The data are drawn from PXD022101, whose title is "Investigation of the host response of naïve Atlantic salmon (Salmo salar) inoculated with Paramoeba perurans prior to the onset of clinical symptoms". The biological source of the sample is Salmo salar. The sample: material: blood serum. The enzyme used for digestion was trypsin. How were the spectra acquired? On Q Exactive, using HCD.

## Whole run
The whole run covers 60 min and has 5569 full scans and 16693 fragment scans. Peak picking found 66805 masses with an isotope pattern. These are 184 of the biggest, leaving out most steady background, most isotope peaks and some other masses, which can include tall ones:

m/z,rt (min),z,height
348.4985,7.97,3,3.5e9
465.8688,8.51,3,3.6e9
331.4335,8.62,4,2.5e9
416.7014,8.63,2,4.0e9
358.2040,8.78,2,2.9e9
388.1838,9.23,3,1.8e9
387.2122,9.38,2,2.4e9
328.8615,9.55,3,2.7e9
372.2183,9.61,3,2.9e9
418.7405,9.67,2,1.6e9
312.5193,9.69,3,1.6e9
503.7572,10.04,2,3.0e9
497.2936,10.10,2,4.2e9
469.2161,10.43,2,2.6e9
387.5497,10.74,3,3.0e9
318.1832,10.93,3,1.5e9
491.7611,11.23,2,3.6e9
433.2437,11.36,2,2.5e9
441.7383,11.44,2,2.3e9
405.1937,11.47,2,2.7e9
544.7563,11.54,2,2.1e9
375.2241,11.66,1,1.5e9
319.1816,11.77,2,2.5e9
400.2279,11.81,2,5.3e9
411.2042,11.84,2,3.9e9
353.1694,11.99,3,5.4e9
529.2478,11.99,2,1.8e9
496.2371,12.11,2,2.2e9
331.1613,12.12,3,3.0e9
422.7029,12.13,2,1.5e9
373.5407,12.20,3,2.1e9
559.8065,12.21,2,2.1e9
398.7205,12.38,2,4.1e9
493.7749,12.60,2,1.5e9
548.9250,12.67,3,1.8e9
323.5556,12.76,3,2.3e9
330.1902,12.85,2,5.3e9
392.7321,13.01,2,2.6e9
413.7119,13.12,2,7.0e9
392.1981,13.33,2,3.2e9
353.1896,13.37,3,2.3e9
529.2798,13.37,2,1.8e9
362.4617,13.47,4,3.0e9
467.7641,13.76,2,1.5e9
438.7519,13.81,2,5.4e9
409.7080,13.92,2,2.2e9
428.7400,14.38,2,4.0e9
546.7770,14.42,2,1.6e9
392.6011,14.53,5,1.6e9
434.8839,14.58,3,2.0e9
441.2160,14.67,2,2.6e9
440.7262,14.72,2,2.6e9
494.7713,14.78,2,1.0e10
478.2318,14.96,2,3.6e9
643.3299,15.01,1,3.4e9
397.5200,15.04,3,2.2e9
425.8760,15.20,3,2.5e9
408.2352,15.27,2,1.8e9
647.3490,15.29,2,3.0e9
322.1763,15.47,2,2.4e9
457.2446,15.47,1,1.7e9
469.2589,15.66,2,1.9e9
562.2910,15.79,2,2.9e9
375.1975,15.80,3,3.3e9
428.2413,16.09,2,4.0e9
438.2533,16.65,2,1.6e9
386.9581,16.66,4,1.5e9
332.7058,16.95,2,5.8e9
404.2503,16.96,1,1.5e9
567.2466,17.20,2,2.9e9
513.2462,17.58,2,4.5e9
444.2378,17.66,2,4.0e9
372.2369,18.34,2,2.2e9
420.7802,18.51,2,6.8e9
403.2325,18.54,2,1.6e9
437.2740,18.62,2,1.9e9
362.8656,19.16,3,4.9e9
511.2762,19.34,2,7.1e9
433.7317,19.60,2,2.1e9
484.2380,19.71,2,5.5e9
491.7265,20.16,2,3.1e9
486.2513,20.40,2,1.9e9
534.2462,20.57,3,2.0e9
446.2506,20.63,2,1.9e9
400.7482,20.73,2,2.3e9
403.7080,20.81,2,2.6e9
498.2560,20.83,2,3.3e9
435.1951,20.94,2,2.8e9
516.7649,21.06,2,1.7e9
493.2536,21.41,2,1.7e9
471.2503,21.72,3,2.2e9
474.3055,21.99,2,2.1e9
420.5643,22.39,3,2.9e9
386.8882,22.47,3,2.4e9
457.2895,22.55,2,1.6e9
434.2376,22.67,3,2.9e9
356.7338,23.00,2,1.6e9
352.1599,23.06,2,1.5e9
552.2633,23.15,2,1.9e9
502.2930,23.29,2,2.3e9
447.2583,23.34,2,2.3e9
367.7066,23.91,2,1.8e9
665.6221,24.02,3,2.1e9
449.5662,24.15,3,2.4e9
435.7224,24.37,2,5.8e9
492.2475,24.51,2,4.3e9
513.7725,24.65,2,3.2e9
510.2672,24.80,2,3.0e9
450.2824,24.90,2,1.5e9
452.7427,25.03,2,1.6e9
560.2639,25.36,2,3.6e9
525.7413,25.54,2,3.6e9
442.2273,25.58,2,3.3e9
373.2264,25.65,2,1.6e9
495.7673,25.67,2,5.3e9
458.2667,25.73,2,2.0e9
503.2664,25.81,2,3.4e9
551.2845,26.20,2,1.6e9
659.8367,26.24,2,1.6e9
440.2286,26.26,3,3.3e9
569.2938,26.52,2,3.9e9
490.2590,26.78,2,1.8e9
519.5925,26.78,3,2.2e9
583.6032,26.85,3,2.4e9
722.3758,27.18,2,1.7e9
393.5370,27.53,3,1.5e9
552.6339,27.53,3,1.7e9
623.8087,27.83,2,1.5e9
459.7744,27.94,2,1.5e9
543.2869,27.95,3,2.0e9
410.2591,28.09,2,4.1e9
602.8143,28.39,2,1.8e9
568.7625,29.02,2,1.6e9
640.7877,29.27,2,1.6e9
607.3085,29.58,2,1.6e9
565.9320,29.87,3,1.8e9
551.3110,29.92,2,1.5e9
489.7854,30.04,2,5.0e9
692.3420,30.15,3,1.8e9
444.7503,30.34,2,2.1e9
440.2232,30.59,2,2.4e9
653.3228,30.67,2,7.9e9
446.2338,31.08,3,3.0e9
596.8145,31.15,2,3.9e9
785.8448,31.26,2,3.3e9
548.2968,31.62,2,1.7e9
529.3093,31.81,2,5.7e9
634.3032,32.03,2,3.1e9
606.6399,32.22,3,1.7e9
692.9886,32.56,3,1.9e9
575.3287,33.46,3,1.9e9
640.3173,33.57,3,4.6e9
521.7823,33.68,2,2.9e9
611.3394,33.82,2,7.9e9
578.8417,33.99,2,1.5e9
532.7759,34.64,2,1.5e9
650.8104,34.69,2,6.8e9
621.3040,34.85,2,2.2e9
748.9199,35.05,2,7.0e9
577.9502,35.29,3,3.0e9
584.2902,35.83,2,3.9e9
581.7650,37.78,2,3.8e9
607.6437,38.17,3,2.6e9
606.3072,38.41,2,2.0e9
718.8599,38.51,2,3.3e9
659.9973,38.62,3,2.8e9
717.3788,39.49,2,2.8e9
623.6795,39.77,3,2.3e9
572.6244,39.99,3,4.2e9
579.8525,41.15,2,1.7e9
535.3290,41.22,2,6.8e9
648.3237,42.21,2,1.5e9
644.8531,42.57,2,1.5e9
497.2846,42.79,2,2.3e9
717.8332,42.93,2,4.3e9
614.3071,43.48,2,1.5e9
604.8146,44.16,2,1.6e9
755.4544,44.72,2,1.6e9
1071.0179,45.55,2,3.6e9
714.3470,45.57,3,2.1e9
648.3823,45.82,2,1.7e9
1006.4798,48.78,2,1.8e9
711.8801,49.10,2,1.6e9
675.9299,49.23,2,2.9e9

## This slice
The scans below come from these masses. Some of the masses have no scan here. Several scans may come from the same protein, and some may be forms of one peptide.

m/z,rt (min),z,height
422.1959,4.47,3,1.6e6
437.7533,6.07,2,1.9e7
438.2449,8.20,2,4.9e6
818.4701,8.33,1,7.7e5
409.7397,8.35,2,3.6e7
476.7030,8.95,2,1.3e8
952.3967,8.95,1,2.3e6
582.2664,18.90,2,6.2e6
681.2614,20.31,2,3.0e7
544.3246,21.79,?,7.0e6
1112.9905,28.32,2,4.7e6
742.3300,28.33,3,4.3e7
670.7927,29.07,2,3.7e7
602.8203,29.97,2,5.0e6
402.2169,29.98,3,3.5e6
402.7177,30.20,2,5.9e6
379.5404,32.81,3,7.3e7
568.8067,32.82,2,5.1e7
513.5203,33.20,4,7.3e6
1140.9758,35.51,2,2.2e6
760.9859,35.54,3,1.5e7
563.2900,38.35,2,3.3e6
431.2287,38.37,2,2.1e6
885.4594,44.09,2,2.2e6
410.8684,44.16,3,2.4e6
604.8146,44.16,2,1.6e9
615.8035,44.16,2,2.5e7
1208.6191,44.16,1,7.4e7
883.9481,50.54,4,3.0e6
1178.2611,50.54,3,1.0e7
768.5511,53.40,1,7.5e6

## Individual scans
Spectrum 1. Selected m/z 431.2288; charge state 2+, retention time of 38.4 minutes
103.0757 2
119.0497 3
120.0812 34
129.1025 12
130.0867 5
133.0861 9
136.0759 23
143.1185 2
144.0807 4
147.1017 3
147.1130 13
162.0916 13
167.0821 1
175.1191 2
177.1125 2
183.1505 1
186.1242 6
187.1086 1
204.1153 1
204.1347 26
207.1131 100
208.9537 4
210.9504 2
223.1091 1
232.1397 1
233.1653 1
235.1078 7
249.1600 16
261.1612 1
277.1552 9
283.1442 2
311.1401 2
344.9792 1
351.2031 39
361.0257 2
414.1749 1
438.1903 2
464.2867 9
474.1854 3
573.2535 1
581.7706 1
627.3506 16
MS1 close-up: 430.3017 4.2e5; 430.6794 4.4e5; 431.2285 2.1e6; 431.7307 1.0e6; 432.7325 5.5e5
Fragment ions: immonium F 120.0812, y1-H2O 129.1025, y1-NH3 130.0867, immonium Y 136.0759, y1 147.1130, y2-H2O 186.1242, y2-NH3 187.1086, y2 204.1347, a2 207.1131, IF-CO internal 233.1653, b2 235.1078, YI-CO internal 249.1600, IF internal 261.1612, YI internal 277.1552, FY-CO internal 283.1442, FY internal 311.1401, y3 351.2031, y4 464.2867, y5 627.3506
Proposed sequence: SFYIFGK [99%]

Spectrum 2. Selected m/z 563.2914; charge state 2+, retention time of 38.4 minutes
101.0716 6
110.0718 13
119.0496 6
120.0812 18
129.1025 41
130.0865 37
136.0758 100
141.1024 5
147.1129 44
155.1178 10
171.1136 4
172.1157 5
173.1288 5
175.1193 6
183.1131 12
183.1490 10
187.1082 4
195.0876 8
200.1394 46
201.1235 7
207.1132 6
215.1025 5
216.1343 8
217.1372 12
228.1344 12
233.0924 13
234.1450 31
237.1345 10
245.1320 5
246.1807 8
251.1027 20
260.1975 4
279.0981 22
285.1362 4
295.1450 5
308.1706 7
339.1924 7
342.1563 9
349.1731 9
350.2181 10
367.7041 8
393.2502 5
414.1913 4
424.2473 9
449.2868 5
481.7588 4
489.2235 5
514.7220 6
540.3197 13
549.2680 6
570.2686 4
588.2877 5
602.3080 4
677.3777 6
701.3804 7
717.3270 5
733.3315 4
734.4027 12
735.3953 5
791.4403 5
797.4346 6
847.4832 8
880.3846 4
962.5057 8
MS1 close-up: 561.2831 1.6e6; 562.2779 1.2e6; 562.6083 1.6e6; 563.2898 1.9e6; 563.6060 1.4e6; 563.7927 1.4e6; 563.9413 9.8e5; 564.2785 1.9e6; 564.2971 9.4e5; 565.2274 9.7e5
Fragment ions: immonium H 110.0718, immonium F 120.0812, y1-H2O 129.1025, y1-NH3 130.0865, immonium Y 136.0758, y1 147.1129, LG internal 171.1136, GH internal 195.0876, y2 246.1807, a2 251.1027, b2 279.0981, HF internal 285.1362, FF internal 295.1450, LGH internal 308.1706, y5 2+ 339.1924, GHF internal 342.1563, y6 2+ 367.7041, y3 393.2502, y7 2+ 424.2473, y8 2+ 481.7588, GHFF internal 489.2235, y4 540.3197, y5 677.3777, b6 733.3315, y6 734.4027, y7 847.4832, y8 962.5057
Proposed sequence: YDLGHFFVK [99%]

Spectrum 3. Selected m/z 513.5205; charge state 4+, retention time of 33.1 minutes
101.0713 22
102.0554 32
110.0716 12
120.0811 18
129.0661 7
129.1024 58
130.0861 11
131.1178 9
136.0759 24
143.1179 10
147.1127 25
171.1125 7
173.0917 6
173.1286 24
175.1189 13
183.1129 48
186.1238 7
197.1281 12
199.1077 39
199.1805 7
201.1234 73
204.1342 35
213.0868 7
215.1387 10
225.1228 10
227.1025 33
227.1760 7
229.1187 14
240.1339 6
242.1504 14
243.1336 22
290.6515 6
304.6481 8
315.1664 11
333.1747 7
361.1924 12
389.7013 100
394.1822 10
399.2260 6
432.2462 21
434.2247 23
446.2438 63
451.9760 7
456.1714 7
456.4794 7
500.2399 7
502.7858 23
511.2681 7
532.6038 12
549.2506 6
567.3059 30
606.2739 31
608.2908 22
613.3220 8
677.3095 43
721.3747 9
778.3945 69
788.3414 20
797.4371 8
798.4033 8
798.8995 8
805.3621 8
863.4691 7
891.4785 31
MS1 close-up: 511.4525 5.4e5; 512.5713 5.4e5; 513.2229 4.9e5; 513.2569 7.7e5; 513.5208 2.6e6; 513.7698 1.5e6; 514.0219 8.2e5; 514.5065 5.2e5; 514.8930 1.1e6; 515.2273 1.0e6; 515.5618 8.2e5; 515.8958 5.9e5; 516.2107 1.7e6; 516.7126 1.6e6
Fragment ions: immonium Q 101.0713, immonium E 102.0554, immonium H 110.0716, AG internal 129.0661, y1-H2O 129.1024, y1-NH3 130.0861, IG-CO internal 143.1179, y1 147.1127, IG internal 171.1125, y2-H2O 186.1238, IL-CO internal 199.1805, y2 204.1342, LE-CO internal 215.1387, LE-H2O internal 225.1228, IL internal 227.1760, LQ internal 242.1504, LE internal 243.1336, b6 2+ 304.6481, y3-H2O 315.1664, y3 333.1747, b7 2+ 361.1924, b8 2+ 389.7013, y8-H2O 2+ 394.1822, y4 434.2247, b9 2+ 446.2438, b10 2+ 502.7858, y5 549.2506, b11 2+ 567.3059, y6 606.2739, b6 608.2908, y7 677.3095, b7 721.3747, b8 778.3945, y8-NH3 788.3414, y8 805.3621, b9 891.4785
Proposed sequence: HRGDAAIGILELQAGDTEGK [99%]

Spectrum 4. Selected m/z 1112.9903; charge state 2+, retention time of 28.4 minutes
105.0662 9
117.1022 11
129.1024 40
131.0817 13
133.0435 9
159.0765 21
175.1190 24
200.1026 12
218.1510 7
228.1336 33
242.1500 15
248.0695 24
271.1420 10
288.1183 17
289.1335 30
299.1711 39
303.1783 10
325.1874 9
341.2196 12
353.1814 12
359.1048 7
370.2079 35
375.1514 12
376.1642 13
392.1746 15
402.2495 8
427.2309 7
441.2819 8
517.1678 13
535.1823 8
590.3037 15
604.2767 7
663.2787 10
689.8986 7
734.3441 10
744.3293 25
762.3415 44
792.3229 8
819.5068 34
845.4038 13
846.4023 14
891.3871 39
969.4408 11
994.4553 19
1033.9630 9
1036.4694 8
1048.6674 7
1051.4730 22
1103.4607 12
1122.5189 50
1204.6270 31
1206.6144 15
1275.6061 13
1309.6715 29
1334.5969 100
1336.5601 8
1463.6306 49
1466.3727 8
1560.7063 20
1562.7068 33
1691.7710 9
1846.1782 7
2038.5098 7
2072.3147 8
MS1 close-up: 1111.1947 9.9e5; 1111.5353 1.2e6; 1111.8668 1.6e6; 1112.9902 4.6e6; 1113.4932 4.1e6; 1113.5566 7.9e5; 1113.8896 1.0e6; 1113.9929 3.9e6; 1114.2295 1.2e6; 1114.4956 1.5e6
Fragment ions: a2 131.0817, immonium C(cam) 133.0435, b2 159.0765, y1 175.1190, VQ internal 228.1336, SC[+57.0215] internal 248.0695, b3 288.1183, C[+57.0215]K internal 289.1335, y2 303.1783, b4 375.1514, SC[+57.0215]K internal 376.1642, y3 402.2495, b5-H2O 517.1678, b5 535.1823, y5 590.3037, b6 663.2787, b7-H2O 744.3293, b7 762.3415, b8 891.3871, y17 2+ 969.4408, y8 994.4553, y18 2+ 1033.9630, y9 1051.4730, b10 1103.4607, y10 1122.5189, y12 1334.5969, y13 1463.6306, y14 1562.7068
Proposed sequence: SAESC[+57.0215]KVEPDAGPC[+57.0215]FGMVQR [99%]

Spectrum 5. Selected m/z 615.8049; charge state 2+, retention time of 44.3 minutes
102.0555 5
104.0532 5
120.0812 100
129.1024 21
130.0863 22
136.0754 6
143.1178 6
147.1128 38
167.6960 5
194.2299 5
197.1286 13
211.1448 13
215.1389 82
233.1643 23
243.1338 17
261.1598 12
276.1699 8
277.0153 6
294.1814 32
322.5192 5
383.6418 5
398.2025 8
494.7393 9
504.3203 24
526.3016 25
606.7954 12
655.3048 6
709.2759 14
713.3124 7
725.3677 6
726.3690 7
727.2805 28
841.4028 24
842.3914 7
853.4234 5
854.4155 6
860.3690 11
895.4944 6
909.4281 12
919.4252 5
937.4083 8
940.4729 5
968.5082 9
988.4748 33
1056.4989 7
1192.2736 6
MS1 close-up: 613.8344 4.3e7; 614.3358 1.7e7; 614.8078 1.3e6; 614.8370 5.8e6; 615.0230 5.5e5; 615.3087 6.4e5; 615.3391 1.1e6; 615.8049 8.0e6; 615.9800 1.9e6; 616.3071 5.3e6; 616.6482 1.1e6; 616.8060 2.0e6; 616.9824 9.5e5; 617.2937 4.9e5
Fragment ions: a1 102.0555, immonium F 120.0812, y1-H2O 129.1024, y1-NH3 130.0863, y1 147.1128, PL internal 211.1448, a2 215.1389, LF-CO internal 233.1643, b2 243.1338, LF internal 261.1598, y2-H2O 276.1699, y2 294.1814, y8 2+ 494.7393, y4 504.3203, precursor-H2O 2+ 606.7954, b6-H2O 709.2759, b6 727.2805, y7 841.4028, b8-H2O 919.4252, y8 988.4748
Proposed sequence: ELFAEDPLFK and a sodium ion in place of a proton (+21.982 Da), position not fixed by the fragments [90%]

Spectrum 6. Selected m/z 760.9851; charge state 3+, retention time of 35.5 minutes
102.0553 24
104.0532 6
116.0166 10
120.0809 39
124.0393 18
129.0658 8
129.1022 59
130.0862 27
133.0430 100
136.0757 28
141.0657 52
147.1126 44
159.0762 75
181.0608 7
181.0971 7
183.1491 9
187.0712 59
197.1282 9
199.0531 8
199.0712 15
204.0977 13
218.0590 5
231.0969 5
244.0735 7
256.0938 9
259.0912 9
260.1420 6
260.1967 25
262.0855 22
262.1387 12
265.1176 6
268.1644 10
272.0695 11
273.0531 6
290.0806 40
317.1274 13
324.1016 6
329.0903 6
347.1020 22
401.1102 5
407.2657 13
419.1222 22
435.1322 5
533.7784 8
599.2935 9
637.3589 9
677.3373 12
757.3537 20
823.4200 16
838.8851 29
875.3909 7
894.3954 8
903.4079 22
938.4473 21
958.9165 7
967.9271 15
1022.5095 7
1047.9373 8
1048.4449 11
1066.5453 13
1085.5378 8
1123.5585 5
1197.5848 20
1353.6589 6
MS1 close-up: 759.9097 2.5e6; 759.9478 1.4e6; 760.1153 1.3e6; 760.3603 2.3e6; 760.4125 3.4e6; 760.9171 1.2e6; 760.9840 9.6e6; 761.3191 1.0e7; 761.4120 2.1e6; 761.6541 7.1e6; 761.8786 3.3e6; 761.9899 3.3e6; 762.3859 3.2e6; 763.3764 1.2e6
Fragment ions: immonium E 102.0553, immonium M 104.0532, immonium F 120.0809, y1-H2O 129.1022, y1-NH3 130.0862, immonium C(cam) 133.0430, immonium Y 136.0757, y1 147.1126, a2 159.0762, b2 187.0712, C[+57.0215]G internal 218.0590, ET internal 231.0969, EE internal 259.0912, y4-NH3 2+ 260.1420, y2 260.1967, EC[+57.0215]-CO internal 262.0855, EC[+57.0215]-H2O internal 272.0695, EC[+57.0215] internal 290.0806, C[+57.0215]GV internal 317.1274, YC[+57.0215] internal 324.1016, b3-H2O 329.0903, b3 347.1020, EC[+57.0215]E-H2O internal 401.1102, y3 407.2657, EC[+57.0215]E internal 419.1222, y9 2+ 533.7784, y10 2+ 599.2935, y5 637.3589, y12 2+ 677.3373, y13 2+ 757.3537, y7 823.4200, y14 2+ 838.8851, y15-H2O 2+ 894.3954, y15 2+ 903.4079, y8 938.4473, y16-H2O 2+ 958.9165, y16 2+ 967.9271, y17 2+ 1047.9373, y17 2+ isotope 1048.4449, y9 1066.5453, y10 1197.5848, y12 1353.6589
Proposed sequence: GEC[+57.0215]EEYC[+57.0215]GVMKDGETEFLK [99%]

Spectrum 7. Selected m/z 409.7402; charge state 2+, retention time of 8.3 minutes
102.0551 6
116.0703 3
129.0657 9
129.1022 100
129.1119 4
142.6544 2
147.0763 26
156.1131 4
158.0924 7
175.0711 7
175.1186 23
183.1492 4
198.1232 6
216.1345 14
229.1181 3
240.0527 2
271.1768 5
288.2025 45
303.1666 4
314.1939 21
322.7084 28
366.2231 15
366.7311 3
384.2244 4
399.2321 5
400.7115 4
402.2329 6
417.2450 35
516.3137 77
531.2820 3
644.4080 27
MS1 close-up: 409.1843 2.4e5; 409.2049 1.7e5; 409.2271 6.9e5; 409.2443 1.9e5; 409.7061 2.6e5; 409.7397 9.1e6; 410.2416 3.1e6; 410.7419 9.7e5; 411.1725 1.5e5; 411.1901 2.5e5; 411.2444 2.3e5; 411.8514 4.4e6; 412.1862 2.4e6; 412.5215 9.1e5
Fragment ions: immonium E 102.0551, immonium R 129.1119, a2 147.0763, y1-NH3 158.0924, b2 175.0711, y1 175.1186, SK-H2O internal 198.1232, SK internal 216.1345, VE internal 229.1181, y2-NH3 271.1768, y2 288.2025, b3 303.1666, y5-NH3 2+ 314.1939, y5 2+ 322.7084, y6 2+ 366.2231, b4-H2O 384.2244, y3-H2O 399.2321, b4 402.2329, y3 417.2450, y4 516.3137, b5 531.2820, y5 644.4080
Proposed sequence: SSKVELR [99%]

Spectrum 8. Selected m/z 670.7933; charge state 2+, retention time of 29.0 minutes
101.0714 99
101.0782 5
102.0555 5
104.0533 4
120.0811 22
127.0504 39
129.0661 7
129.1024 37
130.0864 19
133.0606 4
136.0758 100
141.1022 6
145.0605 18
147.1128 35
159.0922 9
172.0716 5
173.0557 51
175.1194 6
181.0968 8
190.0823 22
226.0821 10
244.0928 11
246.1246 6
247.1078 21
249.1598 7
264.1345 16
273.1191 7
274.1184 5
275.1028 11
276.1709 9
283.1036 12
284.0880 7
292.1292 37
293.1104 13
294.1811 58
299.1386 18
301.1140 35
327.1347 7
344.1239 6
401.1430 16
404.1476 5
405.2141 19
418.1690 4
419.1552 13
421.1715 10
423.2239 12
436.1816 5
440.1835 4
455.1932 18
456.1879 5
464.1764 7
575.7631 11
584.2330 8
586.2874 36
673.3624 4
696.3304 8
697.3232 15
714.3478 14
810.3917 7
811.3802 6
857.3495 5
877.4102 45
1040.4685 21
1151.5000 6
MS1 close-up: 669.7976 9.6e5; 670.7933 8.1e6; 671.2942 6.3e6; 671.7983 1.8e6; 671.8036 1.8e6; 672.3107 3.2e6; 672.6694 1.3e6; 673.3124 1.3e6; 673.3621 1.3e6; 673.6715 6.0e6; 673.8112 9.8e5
Fragment ions: immonium Q 101.0714, immonium E 102.0555, immonium F 120.0811, y1-H2O 129.1024, y1-NH3 130.0864, immonium Y 136.0758, a2 145.0605, y1 147.1128, b2 173.0557, DQ internal 244.0928, QY-CO internal 264.1345, a3 273.1191, y2-H2O 276.1709, b3-H2O 283.1036, b3-NH3 284.0880, QY internal 292.1292, y2 294.1811, YY-CO internal 299.1386, b3 301.1140, YY internal 327.1347, y3-H2O 405.2141, QYE internal 421.1715, y3 423.2239, a4 436.1816, YEF internal 440.1835, QYY internal 455.1932, b4 464.1764, y8-H2O 2+ 575.7631, YQYE internal 584.2330, y4 586.2874, y5-H2O 696.3304, y5-NH3 697.3232, y5 714.3478, y6 877.4102, y7 1040.4685, y8-NH3 1151.5000
Proposed sequence: GDQYYQYEFK [99%]

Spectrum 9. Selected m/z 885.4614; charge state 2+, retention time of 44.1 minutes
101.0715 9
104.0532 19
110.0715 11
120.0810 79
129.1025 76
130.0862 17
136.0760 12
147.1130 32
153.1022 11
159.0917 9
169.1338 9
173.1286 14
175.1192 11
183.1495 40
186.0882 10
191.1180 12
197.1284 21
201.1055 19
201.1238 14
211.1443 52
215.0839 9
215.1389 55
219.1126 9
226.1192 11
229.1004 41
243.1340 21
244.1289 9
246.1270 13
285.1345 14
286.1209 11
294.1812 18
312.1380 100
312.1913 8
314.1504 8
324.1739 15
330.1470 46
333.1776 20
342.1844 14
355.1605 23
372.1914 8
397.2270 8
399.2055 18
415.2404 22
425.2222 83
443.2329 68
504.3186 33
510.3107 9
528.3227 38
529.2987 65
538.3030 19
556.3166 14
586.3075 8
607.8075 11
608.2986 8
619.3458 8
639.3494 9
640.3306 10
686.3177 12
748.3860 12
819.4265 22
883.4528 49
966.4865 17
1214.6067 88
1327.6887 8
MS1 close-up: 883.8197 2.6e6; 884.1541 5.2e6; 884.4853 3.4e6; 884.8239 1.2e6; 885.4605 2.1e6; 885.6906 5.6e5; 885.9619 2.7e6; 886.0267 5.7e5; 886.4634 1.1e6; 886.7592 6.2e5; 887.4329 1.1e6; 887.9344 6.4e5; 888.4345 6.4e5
Fragment ions: immonium Q 101.0715, immonium M 104.0532, immonium F 120.0810, y1-H2O 129.1025, y1-NH3 130.0862, y1 147.1130, PV-CO internal 169.1338, a2 183.1495, PV internal 197.1284, PM-CO internal 201.1055, b2 211.1443, TL internal 215.1389, QP internal 226.1192, PM internal 229.1004, TLP-H2O internal 294.1812, PMT-H2O internal 312.1380, TLP internal 312.1913, b3-H2O 324.1739, PMT internal 330.1470, y3 333.1776, b3 342.1844, PEQ internal 355.1605, a4 415.2404, b4-H2O 425.2222, b4 443.2329, a5 528.3227, y5 529.2987, b5-H2O 538.3030, b5 556.3166, y11 2+ 607.8075, y6-H2O 639.3494, y6-NH3 640.3306, PSFPEQ internal 686.3177, y8 883.4528, y11 1214.6067, y12 1327.6887
Proposed sequence: LPMTLPSFPEQPVGEK [99%]

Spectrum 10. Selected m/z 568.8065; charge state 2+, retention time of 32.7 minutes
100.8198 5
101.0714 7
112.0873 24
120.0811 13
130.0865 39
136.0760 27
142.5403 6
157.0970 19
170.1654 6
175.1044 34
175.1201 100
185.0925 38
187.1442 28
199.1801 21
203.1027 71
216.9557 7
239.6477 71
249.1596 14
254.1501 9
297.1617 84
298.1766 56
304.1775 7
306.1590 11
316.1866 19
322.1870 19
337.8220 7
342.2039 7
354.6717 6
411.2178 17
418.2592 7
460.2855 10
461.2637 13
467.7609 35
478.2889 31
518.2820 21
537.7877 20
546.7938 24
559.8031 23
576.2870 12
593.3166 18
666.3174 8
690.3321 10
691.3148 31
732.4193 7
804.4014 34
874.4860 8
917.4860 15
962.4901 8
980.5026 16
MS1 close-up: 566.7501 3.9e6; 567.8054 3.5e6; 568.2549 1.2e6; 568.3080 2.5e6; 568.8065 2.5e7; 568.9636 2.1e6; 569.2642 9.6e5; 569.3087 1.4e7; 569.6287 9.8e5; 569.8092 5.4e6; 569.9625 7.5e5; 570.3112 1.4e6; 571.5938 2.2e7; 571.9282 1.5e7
Fragment ions: immonium R-NH3 112.0873, immonium F 120.0811, y1 175.1201, b2-H2O 185.0925, b2 203.1027, y4 2+ 297.1617, b3-H2O 298.1766, FR internal 304.1775, b3 316.1866, ILD internal 342.2039, y5 2+ 354.6717, y6 2+ 411.2178, y3-NH3 461.2637, y7 2+ 467.7609, y3 478.2889, y8 2+ 518.2820, precursor-H2O 2+ 559.8031, y4-NH3 576.2870, y4 593.3166, y5-H2O 690.3321, y5-NH3 691.3148, y6-NH3 804.4014, y7-NH3 917.4860, b8 962.4901
Proposed sequence: TTILDDFRR [99%]

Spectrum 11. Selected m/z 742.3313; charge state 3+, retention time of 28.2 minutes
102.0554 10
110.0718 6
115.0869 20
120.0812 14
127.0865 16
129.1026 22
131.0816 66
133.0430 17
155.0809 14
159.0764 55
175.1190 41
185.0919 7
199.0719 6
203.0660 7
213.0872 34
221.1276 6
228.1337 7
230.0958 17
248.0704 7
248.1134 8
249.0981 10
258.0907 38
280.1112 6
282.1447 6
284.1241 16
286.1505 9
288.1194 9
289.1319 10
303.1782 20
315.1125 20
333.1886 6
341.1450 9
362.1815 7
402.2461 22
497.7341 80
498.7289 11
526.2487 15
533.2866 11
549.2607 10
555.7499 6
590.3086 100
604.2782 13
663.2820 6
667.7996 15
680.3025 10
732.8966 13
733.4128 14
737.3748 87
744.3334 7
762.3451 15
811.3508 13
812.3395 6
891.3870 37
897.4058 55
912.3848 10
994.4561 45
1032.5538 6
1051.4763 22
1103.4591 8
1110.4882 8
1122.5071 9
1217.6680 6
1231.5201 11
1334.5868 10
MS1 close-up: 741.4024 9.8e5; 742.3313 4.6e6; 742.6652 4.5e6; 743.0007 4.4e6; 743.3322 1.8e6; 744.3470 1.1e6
Same neutral mass as scan 4, at another charge and at about the same time. The peaks in common include scan 4's y1, y2, y3, y5, y8, y9, y10 and y12.
Fragment ions: immonium E 102.0554, immonium F 120.0812, GP-CO internal 127.0865, a2 131.0816, immonium C(cam) 133.0430, GP internal 155.0809, b2 159.0764, y1 175.1190, PD-CO internal 185.0919, PD internal 213.0872, VQ internal 228.1337, PC[+57.0215]-CO internal 230.0958, SC[+57.0215] internal 248.0704, PC[+57.0215] internal 258.0907, PDA internal 284.1241, y2-NH3 286.1505, b3 288.1194, C[+57.0215]K internal 289.1319, y2 303.1782, GPC[+57.0215] internal 315.1125, PDAG internal 341.1450, y3 402.2461, y8 2+ 497.7341, y9 2+ 526.2487, y4 533.2866, y5 590.3086, b6 663.2820, y12 2+ 667.7996, y6 737.3748, b7-H2O 744.3334, b7 762.3451, b8 891.3870, y7 897.4058, b17 2+ 912.3848, y8 994.4561, y9 1051.4763, b10 1103.4591, y10 1122.5071, b12 1231.5201, y12 1334.5868
Proposed sequence: SAESC[+57.0215]KVEPDAGPC[+57.0215]FGMVQR [99%]

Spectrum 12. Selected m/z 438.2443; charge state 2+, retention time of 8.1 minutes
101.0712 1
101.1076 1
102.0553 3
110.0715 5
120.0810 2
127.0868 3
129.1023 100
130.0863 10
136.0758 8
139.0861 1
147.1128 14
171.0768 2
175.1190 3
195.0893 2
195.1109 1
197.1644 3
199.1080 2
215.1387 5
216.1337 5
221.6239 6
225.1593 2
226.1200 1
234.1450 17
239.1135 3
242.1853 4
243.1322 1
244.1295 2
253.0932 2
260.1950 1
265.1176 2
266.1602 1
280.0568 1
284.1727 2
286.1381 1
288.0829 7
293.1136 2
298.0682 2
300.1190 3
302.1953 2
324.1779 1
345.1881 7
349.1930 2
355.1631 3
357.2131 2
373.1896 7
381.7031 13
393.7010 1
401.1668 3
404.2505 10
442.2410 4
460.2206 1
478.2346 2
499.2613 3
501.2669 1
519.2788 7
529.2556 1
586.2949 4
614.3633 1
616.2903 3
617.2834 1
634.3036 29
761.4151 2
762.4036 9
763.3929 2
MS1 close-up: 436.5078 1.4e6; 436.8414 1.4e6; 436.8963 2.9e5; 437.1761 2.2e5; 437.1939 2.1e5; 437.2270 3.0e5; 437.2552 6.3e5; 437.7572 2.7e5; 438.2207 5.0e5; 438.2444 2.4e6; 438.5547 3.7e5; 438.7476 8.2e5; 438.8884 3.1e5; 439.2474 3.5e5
Fragment ions: immonium K 101.1076, y1-H2O 129.1023, y1-NH3 130.0863, y1 147.1128, y2-H2O 216.1337, b2-NH3 225.1593, y2 234.1450, b2 242.1853, N[+0.9840]GI internal 286.1381, DN[+0.9840]G internal 288.0829, b3 357.2131, y7-NH3 2+ 373.1896, y7 2+ 381.7031, DN[+0.9840]GI internal 401.1668, y4 404.2505, y5-H2O 501.2669, y5 519.2788, y6-H2O 616.2903, y6-NH3 617.2834, y6 634.3036, y7 762.4036
Proposed sequence: LKDN[+0.9840]GISK [99%]

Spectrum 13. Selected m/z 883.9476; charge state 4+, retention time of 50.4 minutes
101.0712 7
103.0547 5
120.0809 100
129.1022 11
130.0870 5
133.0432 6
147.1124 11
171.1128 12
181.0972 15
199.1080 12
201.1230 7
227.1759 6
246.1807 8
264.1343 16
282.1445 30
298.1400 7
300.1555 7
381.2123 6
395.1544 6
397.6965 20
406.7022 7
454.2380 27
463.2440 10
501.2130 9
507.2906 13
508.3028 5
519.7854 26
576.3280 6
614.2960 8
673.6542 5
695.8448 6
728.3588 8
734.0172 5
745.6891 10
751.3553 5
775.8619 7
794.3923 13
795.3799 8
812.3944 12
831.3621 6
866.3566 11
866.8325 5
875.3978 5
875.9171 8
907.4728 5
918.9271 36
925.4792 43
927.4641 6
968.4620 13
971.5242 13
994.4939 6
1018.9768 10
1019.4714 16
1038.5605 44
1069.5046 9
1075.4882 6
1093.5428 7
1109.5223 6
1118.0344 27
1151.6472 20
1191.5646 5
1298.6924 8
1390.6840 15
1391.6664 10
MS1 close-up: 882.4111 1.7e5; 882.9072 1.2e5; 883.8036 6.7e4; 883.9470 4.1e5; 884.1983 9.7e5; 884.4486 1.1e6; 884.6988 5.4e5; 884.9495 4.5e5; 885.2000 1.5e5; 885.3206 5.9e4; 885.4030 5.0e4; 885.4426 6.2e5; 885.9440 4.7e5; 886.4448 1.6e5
Fragment ions: immonium Q 101.0712, immonium F 120.0809, y1-H2O 129.1022, y1-NH3 130.0870, immonium C(cam) 133.0432, y1 147.1124, PT-CO internal 171.1128, PT-H2O internal 181.0972, PT internal 199.1080, TV internal 201.1230, IL internal 227.1759, y2 246.1807, PTT-H2O internal 282.1445, PAE internal 298.1400, PTT internal 300.1555, PGMSQ internal 501.2130, y4 507.2906, b6 614.2960, y12 2+ 695.8448, y20 3+ 745.6891, y6 751.3553, y13 2+ 775.8619, b8-H2O 794.3923, b8 812.3944, y15 2+ 875.3978, b9-H2O 907.4728, y16 2+ 918.9271, b9 925.4792, y17 2+ 968.4620, y18 2+ 1018.9768, y18 2+ isotope 1019.4714, b10 1038.5605, y19 2+ 1069.5046, y9 1093.5428, y20-NH3 2+ 1109.5223, y20 2+ 1118.0344, b11 1151.6472, y21 2+ 1191.5646, y12 1390.6840
Proposed sequence: IPGMSQPTILLFPTTVSAQC[+57.0215]PAEVKDEDNFVK [98%]

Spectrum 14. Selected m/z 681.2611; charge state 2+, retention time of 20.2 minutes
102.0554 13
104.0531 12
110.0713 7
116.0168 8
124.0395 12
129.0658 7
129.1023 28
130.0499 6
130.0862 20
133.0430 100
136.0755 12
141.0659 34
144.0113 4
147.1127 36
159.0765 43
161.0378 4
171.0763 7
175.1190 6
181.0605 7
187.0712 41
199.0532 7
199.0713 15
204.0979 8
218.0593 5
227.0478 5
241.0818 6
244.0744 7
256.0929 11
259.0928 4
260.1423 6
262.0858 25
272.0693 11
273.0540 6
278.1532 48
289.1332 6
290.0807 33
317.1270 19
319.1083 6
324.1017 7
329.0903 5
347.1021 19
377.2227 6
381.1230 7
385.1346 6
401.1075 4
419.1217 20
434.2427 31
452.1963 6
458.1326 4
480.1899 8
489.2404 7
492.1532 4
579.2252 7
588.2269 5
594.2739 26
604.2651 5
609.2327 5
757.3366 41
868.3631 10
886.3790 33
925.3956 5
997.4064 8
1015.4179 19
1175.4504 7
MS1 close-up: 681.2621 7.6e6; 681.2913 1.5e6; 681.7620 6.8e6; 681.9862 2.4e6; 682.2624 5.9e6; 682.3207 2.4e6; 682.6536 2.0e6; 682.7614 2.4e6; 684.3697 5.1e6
Against scan 6, the neutral mass is about 919.43 Da lighter. The peaks in common include scan 6's b2, b3 and y1. Shifted by that mass, divided by the ion's charge: that scan's y10 to 278.1532 (y2 here), y12 to 434.2427 (y4 here), y17 2+ to 588.2269 (y9 2+ here).
Fragment ions: immonium E 102.0554, immonium M 104.0531, y1-H2O 129.1023, y1-NH3 130.0862, immonium C(cam) 133.0430, immonium Y 136.0755, y1 147.1127, a2 159.0765, b2 187.0712, C[+57.0215]G internal 218.0593, EE-H2O internal 241.0818, EE internal 259.0928, y2-H2O 260.1423, EC[+57.0215]-CO internal 262.0858, EC[+57.0215]-H2O internal 272.0693, y2 278.1532, EC[+57.0215] internal 290.0807, C[+57.0215]GV internal 317.1270, a3 319.1083, YC[+57.0215] internal 324.1017, b3-H2O 329.0903, b3 347.1021, y3 377.2227, YC[+57.0215]G internal 381.1230, EC[+57.0215]E internal 419.1217, y4 434.2427, b4-H2O 458.1326, YC[+57.0215]GV internal 480.1899, y9-H2O 2+ 579.2252, y9 2+ 588.2269, y5 594.2739, y6 757.3366, y7-H2O 868.3631, y7 886.3790, y8-H2O 997.4064, y8 1015.4179, y9 1175.4504
Proposed sequence: GEC[+57.0215]EEYC[+57.0215]GVMK [99%]

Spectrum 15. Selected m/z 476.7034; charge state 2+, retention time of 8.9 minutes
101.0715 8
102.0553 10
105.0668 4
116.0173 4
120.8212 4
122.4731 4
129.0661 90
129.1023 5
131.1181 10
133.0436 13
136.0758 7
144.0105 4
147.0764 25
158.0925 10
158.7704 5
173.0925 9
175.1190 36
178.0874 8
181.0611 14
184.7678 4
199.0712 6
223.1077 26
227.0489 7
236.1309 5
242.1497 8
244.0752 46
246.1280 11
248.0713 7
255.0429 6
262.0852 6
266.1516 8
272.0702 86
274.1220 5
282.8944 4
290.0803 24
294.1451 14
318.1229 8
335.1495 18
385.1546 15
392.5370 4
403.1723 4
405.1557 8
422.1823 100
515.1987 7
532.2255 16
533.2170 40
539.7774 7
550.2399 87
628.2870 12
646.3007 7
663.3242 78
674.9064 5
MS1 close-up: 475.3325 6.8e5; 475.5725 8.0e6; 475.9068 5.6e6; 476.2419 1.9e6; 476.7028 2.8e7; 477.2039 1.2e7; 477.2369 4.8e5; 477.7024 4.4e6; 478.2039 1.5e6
Fragment ions: immonium Q 101.0715, a1 102.0553, immonium C(cam) 133.0436, y1-NH3 158.0925, y1 175.1190, LQ internal 242.1497, C[+57.0215]L-CO internal 246.1280, SC[+57.0215] internal 248.0713, a2 262.0852, b2-H2O 272.0702, C[+57.0215]L internal 274.1220, b2 290.0803, y2-NH3 318.1229, y2 335.1495, b3-H2O 385.1546, y3-NH3 405.1557, y3 422.1823, y4-H2O 532.2255, y4-NH3 533.2170, y4 550.2399, y5-NH3 646.3007, y5 663.3242
Proposed sequence: EC[+57.0215]LQSC[+57.0215]R [99%]

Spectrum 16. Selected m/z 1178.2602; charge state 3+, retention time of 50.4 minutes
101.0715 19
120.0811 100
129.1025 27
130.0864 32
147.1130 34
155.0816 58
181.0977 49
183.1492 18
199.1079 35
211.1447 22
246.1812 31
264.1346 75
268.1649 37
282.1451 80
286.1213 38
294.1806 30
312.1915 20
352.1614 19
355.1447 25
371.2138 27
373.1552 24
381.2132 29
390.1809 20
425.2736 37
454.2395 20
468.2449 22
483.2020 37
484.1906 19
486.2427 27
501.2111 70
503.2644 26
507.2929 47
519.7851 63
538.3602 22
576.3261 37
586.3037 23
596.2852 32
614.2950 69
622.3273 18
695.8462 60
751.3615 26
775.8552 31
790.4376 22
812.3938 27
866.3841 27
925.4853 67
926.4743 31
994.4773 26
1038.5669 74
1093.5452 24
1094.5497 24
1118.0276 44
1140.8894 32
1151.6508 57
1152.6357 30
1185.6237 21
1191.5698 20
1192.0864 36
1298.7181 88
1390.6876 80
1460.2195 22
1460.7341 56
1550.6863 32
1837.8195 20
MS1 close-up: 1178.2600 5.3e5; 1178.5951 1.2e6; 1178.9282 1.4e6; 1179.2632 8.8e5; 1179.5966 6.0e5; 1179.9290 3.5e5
Same neutral mass as scan 13, in a different charge state and at about the same time. Recurring here: scan 13's y4, y6, y9, y12, y12 2+, y13 2+, y20 2+ and y21 2+.
Fragment ions: immonium Q 101.0715, immonium F 120.0811, y1-H2O 129.1025, y1-NH3 130.0864, y1 147.1130, PG internal 155.0816, PT-H2O internal 181.0977, a2 183.1492, PT internal 199.1079, b2 211.1447, y2 246.1812, b3 268.1649, PGM internal 286.1213, PTI-H2O internal 294.1806, PTI internal 312.1915, PGMS internal 373.1552, PTIL internal 425.2736, b5 486.2427, PGMSQ internal 501.2111, y4 507.2929, PTILL internal 538.3602, a6 586.3037, b6-H2O 596.2852, b6 614.2950, y5 622.3273, y12 2+ 695.8462, y6 751.3615, y13 2+ 775.8552, b8 812.3938, y7 866.3841, b9 925.4853, y8 994.4773, b10 1038.5669, y9 1093.5452, y9 isotope 1094.5497, y20 2+ 1118.0276, b11 1151.6508, y21 2+ 1191.5698, b12 1298.7181, y12 1390.6876, y26 2+ 1460.2195
Proposed sequence: IPGMSQPTILLFPTTVSAQC[+57.0215]PAEVKDEDNFVK [95%]

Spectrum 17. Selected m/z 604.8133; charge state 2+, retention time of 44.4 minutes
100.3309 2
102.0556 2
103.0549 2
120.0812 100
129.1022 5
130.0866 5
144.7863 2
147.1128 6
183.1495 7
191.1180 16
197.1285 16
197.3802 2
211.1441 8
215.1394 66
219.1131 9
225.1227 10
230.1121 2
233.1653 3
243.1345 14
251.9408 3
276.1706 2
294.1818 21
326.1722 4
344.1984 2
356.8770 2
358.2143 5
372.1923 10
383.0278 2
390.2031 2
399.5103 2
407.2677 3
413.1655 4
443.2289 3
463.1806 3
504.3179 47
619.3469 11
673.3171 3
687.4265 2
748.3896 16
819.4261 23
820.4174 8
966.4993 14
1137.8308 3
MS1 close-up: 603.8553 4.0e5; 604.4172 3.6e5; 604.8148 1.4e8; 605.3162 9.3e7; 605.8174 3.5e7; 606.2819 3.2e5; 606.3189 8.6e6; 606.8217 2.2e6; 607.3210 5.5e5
Relative to scan 5, the neutral mass is about 21.98 Da lighter. Recurring here: that scan's b2, y1, y2 and y4. Shifted by that mass: that scan's y7 to 819.4261, y8 to 966.4993.
Fragment ions: a1 102.0556, immonium F 120.0812, y1-H2O 129.1022, y1-NH3 130.0866, y1 147.1128, PL-CO internal 183.1495, FA-CO internal 191.1180, PL internal 211.1441, a2 215.1394, FA internal 219.1131, b2-H2O 225.1227, b2 243.1345, y2-H2O 276.1706, y2 294.1818, DPL internal 326.1722, PLF internal 358.2143, b3-H2O 372.1923, b3 390.2031, y3 407.2677, AEDP internal 413.1655, b4-H2O 443.2289, FAED internal 463.1806, y4 504.3179, y5 619.3469, y6 748.3896, y7 819.4261, y8 966.4993
Proposed sequence: ELFAEDPLFK [99%]

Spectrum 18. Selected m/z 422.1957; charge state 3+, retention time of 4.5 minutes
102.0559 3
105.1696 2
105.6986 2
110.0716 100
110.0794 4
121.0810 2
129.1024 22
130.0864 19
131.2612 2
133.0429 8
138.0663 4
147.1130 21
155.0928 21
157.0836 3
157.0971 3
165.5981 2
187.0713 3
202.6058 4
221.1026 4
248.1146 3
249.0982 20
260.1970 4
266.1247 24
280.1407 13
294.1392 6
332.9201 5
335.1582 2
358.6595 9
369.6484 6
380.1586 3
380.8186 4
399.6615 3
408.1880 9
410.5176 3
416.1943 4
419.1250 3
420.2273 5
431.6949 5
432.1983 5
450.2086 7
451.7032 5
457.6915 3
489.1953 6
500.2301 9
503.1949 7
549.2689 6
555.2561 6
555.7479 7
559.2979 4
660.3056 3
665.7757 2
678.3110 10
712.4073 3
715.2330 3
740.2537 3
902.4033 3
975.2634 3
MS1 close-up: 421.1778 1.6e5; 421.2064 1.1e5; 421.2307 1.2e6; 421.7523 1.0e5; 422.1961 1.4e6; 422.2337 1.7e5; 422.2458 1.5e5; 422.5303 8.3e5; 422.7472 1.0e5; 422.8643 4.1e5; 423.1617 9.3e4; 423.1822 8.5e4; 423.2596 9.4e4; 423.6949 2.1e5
Fragment ions: immonium E 102.0559, immonium H 110.0716, y1-H2O 129.1024, y1-NH3 130.0864, immonium C(cam) 133.0429, y1 147.1130, b2-H2O 248.1146, b2-NH3 249.0982, y2 260.1970, b2 266.1247, b5 2+ 294.1392, b6 2+ 358.6595, y6 2+ 408.1880, precursor-H2O 3+ 416.1943, EEC[+57.0215] internal 419.1250, y3 420.2273, b4-H2O 432.1983, b4 450.2086, y7 2+ 451.7032, y8 2+ 500.2301, b8 2+ 503.1949, y4 549.2689, y9-H2O 2+ 555.2561, y9-NH3 2+ 555.7479, y5-H2O 660.3056, y5 678.3110, y7 902.4033
Proposed sequence: HQPSHEEC[+57.0215]IK [99%]

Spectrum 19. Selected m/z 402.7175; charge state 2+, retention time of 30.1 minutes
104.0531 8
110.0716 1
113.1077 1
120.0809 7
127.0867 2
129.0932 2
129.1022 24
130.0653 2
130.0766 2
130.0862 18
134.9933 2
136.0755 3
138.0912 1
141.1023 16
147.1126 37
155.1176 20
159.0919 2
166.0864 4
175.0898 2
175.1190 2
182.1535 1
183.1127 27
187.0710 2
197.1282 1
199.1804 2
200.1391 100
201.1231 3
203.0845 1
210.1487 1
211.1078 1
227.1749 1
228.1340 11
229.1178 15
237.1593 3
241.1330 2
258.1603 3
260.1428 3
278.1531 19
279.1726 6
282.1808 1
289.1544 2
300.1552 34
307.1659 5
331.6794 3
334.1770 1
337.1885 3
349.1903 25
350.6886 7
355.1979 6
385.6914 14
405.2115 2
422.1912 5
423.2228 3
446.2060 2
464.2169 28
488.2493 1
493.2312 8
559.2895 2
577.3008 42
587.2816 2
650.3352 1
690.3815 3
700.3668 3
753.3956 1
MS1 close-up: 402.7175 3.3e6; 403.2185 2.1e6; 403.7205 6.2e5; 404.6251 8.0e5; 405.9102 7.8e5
Fragment ions: immonium M 104.0531, y1-H2O 129.1022, y1-NH3 130.0862, y1 147.1126, AM-CO internal 175.0898, DA internal 187.0710, IL-CO internal 199.1804, a2 200.1391, LD-CO internal 201.1231, AM internal 203.0845, b2-NH3 211.1078, IL internal 227.1749, b2 228.1340, LD internal 229.1178, y2-H2O 260.1428, y2 278.1531, y5 2+ 289.1544, LDA internal 300.1552, y3 349.1903, y4-H2O 446.2060, y4 464.2169, y5-H2O 559.2895, y5 577.3008, y6 690.3815
Proposed sequence: NILDAMK [99%]

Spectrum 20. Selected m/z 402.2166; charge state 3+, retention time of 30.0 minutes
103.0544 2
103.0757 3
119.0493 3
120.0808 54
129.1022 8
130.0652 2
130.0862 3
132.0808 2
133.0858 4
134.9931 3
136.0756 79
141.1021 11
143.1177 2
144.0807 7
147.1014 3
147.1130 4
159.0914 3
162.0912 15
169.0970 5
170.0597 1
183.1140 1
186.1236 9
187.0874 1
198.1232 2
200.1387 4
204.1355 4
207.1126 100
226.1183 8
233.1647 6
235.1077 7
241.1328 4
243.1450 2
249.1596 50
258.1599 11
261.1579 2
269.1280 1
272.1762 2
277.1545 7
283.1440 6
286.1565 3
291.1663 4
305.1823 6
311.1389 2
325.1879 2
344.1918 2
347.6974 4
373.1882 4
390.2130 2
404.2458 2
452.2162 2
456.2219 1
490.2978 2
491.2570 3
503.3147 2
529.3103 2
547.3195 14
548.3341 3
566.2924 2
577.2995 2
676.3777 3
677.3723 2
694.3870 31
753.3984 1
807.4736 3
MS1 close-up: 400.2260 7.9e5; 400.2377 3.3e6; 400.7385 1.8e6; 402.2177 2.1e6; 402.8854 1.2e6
Relative to scan 1, this peptide measures about 343.18 Da heavier. Shared peaks include that scan's b2, y1 and y2. Shifted by that mass: that scan's y3 to 694.3870 (y6 here), y4 to 807.4736 (y7 here).
Fragment ions: immonium F 120.0808, y1-H2O 129.1022, y1-NH3 130.0862, immonium Y 136.0756, y1 147.1130, y2-H2O 186.1236, y2 204.1355, a2 207.1126, IF-CO internal 233.1647, b2 235.1077, GK[+57.0215] internal 243.1450, YI-CO internal 249.1596, IF internal 261.1579, YI internal 277.1545, FY-CO internal 283.1440, y3 305.1823, FY internal 311.1389, GK[+57.0215]T internal 344.1918, y6 2+ 347.6974, FGK[+57.0215] internal 390.2130, y4 490.2978, y5-H2O 529.3103, y5 547.3195, y6-H2O 676.3777, y6 694.3870, y7 807.4736
Proposed sequence: SFYIFGK[+57.0215]TGK [90%]

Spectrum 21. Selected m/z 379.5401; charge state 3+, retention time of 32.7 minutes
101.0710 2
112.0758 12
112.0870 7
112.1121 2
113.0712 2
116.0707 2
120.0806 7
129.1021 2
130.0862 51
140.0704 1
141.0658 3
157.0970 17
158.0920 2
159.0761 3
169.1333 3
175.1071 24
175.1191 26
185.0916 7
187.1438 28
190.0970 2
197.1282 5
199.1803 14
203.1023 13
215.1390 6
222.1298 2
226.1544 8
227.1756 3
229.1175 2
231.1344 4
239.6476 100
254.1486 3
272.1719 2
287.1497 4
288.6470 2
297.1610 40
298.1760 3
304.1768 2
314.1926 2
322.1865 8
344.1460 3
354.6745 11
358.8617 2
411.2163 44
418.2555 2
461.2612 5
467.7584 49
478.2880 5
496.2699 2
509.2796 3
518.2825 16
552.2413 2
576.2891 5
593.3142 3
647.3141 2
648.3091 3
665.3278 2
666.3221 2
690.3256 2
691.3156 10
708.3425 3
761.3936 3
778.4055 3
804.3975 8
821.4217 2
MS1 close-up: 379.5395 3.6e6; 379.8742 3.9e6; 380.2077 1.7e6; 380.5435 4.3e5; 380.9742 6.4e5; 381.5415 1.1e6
The same neutral mass as scan 10, in a different charge state and at about the same time. Shared peaks include that scan's y1, y3, y4, y4 2+, y5 2+, y6 2+, y7 2+ and y8 2+.
Fragment ions: immonium R-NH3 112.0870, immonium F 120.0806, y1-NH3 158.0920, a2 175.1071, y1 175.1191, b2-H2O 185.0916, TI-CO internal 187.1438, TI-H2O internal 197.1282, IL-CO internal 199.1803, b2 203.1023, TI internal 215.1390, IL internal 227.1756, LD internal 229.1175, y3-NH3 2+ 231.1344, y3 2+ 239.6476, y4-NH3 2+ 288.6470, y4 2+ 297.1610, b3-H2O 298.1760, FR internal 304.1768, y2-NH3 314.1926, LDD internal 344.1460, y5 2+ 354.6745, y6 2+ 411.2163, y3-NH3 461.2612, y7 2+ 467.7584, y3 478.2880, y8-H2O 2+ 509.2796, y8 2+ 518.2825, y4-NH3 576.2891, y4 593.3142, y5-H2O 690.3256, y5-NH3 691.3156, y5 708.3425, y6-NH3 804.3975, y6 821.4217
Proposed sequence: TTILDDFRR [99%]

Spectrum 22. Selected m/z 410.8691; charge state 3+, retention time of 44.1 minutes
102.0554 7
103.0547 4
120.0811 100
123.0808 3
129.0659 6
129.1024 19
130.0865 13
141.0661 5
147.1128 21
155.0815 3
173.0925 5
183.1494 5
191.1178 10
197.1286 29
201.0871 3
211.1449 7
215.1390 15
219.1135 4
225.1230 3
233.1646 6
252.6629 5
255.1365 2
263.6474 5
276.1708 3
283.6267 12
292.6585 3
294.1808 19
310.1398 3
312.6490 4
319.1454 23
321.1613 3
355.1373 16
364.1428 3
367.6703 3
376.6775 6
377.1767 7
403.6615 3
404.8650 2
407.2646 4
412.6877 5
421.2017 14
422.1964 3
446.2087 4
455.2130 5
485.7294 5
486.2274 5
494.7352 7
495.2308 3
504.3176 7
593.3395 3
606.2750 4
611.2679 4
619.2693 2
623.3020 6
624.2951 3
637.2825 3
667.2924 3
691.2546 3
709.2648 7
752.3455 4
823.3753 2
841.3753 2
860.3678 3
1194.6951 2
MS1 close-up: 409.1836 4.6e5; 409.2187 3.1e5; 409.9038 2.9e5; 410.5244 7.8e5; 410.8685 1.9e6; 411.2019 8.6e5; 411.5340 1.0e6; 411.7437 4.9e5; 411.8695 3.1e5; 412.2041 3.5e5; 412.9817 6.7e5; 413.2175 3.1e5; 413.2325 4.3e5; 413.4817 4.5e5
Same neutral mass as scan 5, at another charge and at about the same time. A modification may sit on another residue here, which would move the fragments between the two sites. The peaks in common include that scan's y1, y2, y4 and y8 2+.
Fragment ions: a1 102.0554, immonium F 120.0811, y1-H2O 129.1024, y1-NH3 130.0865, y1 147.1128, AE-CO internal 173.0925, PL-CO internal 183.1494, FA-CO internal 191.1178, AE internal 201.0871, PL internal 211.1449, a2 215.1390, FA internal 219.1135, b2-H2O 225.1230, y4 2+ 252.6629, y2-H2O 276.1708, y2 294.1808, y5-NH3 2+ 312.6490, y5 2+ 321.1613, y6-H2O 2+ 376.6775, y6-NH3 2+ 377.1767, precursor-H2O 3+ 404.8650, y3 407.2646, y7-NH3 2+ 412.6877, y7 2+ 421.2017, y8-H2O 2+ 485.7294, y8-NH3 2+ 486.2274, y8 2+ 494.7352, y4 504.3176, y5-NH3 624.2951
Proposed sequence: ELFAEDPLFK with a sodium ion in place of a proton (+21.982 Da); the site is not settled [90%]

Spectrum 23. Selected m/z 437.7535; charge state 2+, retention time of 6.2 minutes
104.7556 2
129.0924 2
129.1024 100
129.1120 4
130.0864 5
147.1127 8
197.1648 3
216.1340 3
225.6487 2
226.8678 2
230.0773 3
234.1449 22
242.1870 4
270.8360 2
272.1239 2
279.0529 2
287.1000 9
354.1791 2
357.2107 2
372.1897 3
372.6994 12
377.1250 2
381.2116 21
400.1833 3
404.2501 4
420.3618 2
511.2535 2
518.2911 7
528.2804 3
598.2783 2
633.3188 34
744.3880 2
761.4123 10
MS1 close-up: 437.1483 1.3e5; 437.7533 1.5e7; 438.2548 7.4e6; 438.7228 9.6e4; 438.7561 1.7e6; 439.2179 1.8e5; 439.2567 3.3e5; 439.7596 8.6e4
Against scan 12, the neutral mass is about 0.98 Da lighter. Recurring here: that scan's b2, b3, y1, y2 and y4. Moved by the same mass, divided by the ion's charge: scan 12's y5 to 518.2911, y6 to 633.3188, y7 to 761.4123, y7 2+ to 381.2116.
Fragment ions: y1-H2O 129.1024, y1-NH3 130.0864, y1 147.1127, y2-H2O 216.1340, DN internal 230.0773, y2 234.1449, b2 242.1870, DNG internal 287.1000, b3 357.2107, NGIS internal 372.1897, y7-NH3 2+ 372.6994, y7 2+ 381.2116, DNGI internal 400.1833, y4 404.2501, b5-NH3 511.2535, y5 518.2911, b5 528.2804, y6 633.3188, y7-NH3 744.3880, y7 761.4123
Proposed sequence: LKDNGISK [99%]

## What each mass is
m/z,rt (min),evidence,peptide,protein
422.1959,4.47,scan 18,HQPSHEEC[+57.0215]IK,Vitronectin (A0A1S3NSE7)
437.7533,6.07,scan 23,LKDNGISK,Saxitoxin and tetrodotoxin-binding protein 1 (A0A1S3SU51)
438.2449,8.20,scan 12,LKDN[+0.9840]GISK,Saxitoxin and tetrodotoxin-binding protein 1 (A0A1S3SU51)
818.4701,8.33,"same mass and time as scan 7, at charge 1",SSKVELR,Saxitoxin and tetrodotoxin-binding protein 1 (A0A1S3SU51)
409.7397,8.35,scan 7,SSKVELR,Saxitoxin and tetrodotoxin-binding protein 1 (A0A1S3SU51)
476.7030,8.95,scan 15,EC[+57.0215]LQSC[+57.0215]R,AMBP
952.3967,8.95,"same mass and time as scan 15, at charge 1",EC[+57.0215]LQSC[+57.0215]R,AMBP
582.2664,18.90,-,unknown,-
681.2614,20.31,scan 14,GEC[+57.0215]EEYC[+57.0215]GVMK,AMBP
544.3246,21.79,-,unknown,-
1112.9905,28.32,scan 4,SAESC[+57.0215]KVEPDAGPC[+57.0215]FGMVQR,AMBP
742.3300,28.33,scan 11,SAESC[+57.0215]KVEPDAGPC[+57.0215]FGMVQR,AMBP
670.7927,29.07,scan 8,GDQYYQYEFK,Vitronectin (A0A1S3NSE7)
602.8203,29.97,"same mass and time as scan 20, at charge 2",SFYIFGK[+57.0215]TGK,Saxitoxin and tetrodotoxin-binding protein 1 (A0A1S3SU51)
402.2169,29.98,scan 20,SFYIFGK[+57.0215]TGK,Saxitoxin and tetrodotoxin-binding protein 1 (A0A1S3SU51)
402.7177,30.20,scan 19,NILDAMK,BLVRB
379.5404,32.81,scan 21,TTILDDFRR,AMBP
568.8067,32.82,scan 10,TTILDDFRR,AMBP
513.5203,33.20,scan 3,HRGDAAIGILELQAGDTEGK,AMBP
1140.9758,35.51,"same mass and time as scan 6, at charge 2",GEC[+57.0215]EEYC[+57.0215]GVMKDGETEFLK,AMBP
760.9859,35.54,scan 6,GEC[+57.0215]EEYC[+57.0215]GVMKDGETEFLK,AMBP
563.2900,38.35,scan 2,YDLGHFFVK,a variant or close relative of BLVRB
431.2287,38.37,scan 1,SFYIFGK,Saxitoxin and tetrodotoxin-binding protein 1 (A0A1S3SU51)
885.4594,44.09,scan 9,LPMTLPSFPEQPVGEK,fetub
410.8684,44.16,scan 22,ELFAEDPLFK + a sodium ion in place of a proton (+21.982 Da) (site open),fetub
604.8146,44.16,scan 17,ELFAEDPLFK,fetub
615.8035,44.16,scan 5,"ELFAEDPLFK, carrying a sodium ion in place of a proton (+21.982 Da) at an undetermined site",fetub
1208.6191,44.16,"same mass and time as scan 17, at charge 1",ELFAEDPLFK,fetub
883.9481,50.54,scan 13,IPGMSQPTILLFPTTVSAQC[+57.0215]PAEVKDEDNFVK,fetub
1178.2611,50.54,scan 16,IPGMSQPTILLFPTTVSAQC[+57.0215]PAEVKDEDNFVK,fetub
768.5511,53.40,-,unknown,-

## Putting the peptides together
- Scans 1, 7, 12, 20 and 23: 4 peptides of Saxitoxin and tetrodotoxin-binding protein 1 (LOC106611802, A0A1S3SU51). These scans cover residues 74-80, 118-125 and 156-165 of its 207 residues.
- Scans 2 and 19: 2 peptides of Flavin reductase (BLVRB, B5XFB2) or of its close relatives.
- Scans 3, 4, 6, 10, 11, 14, 15 and 21: 6 peptides of Protein AMBP (AMBP, B5XD04). These scans cover residues 58-77, 158-166, 233-252, 282-288 and 337-355 of its 357 residues.
- Scans 5, 9, 13, 16, 17 and 22: 3 peptides of Fetuin B (fetub, A0A1S3KK24). These scans cover residues 444-459 and 471-512 of its 515 residues.
- Scans 8 and 18: 2 peptides of Vitronectin (LOC106581031, A0A1S3NSE7). These scans cover residues 361-380 of its 680 residues.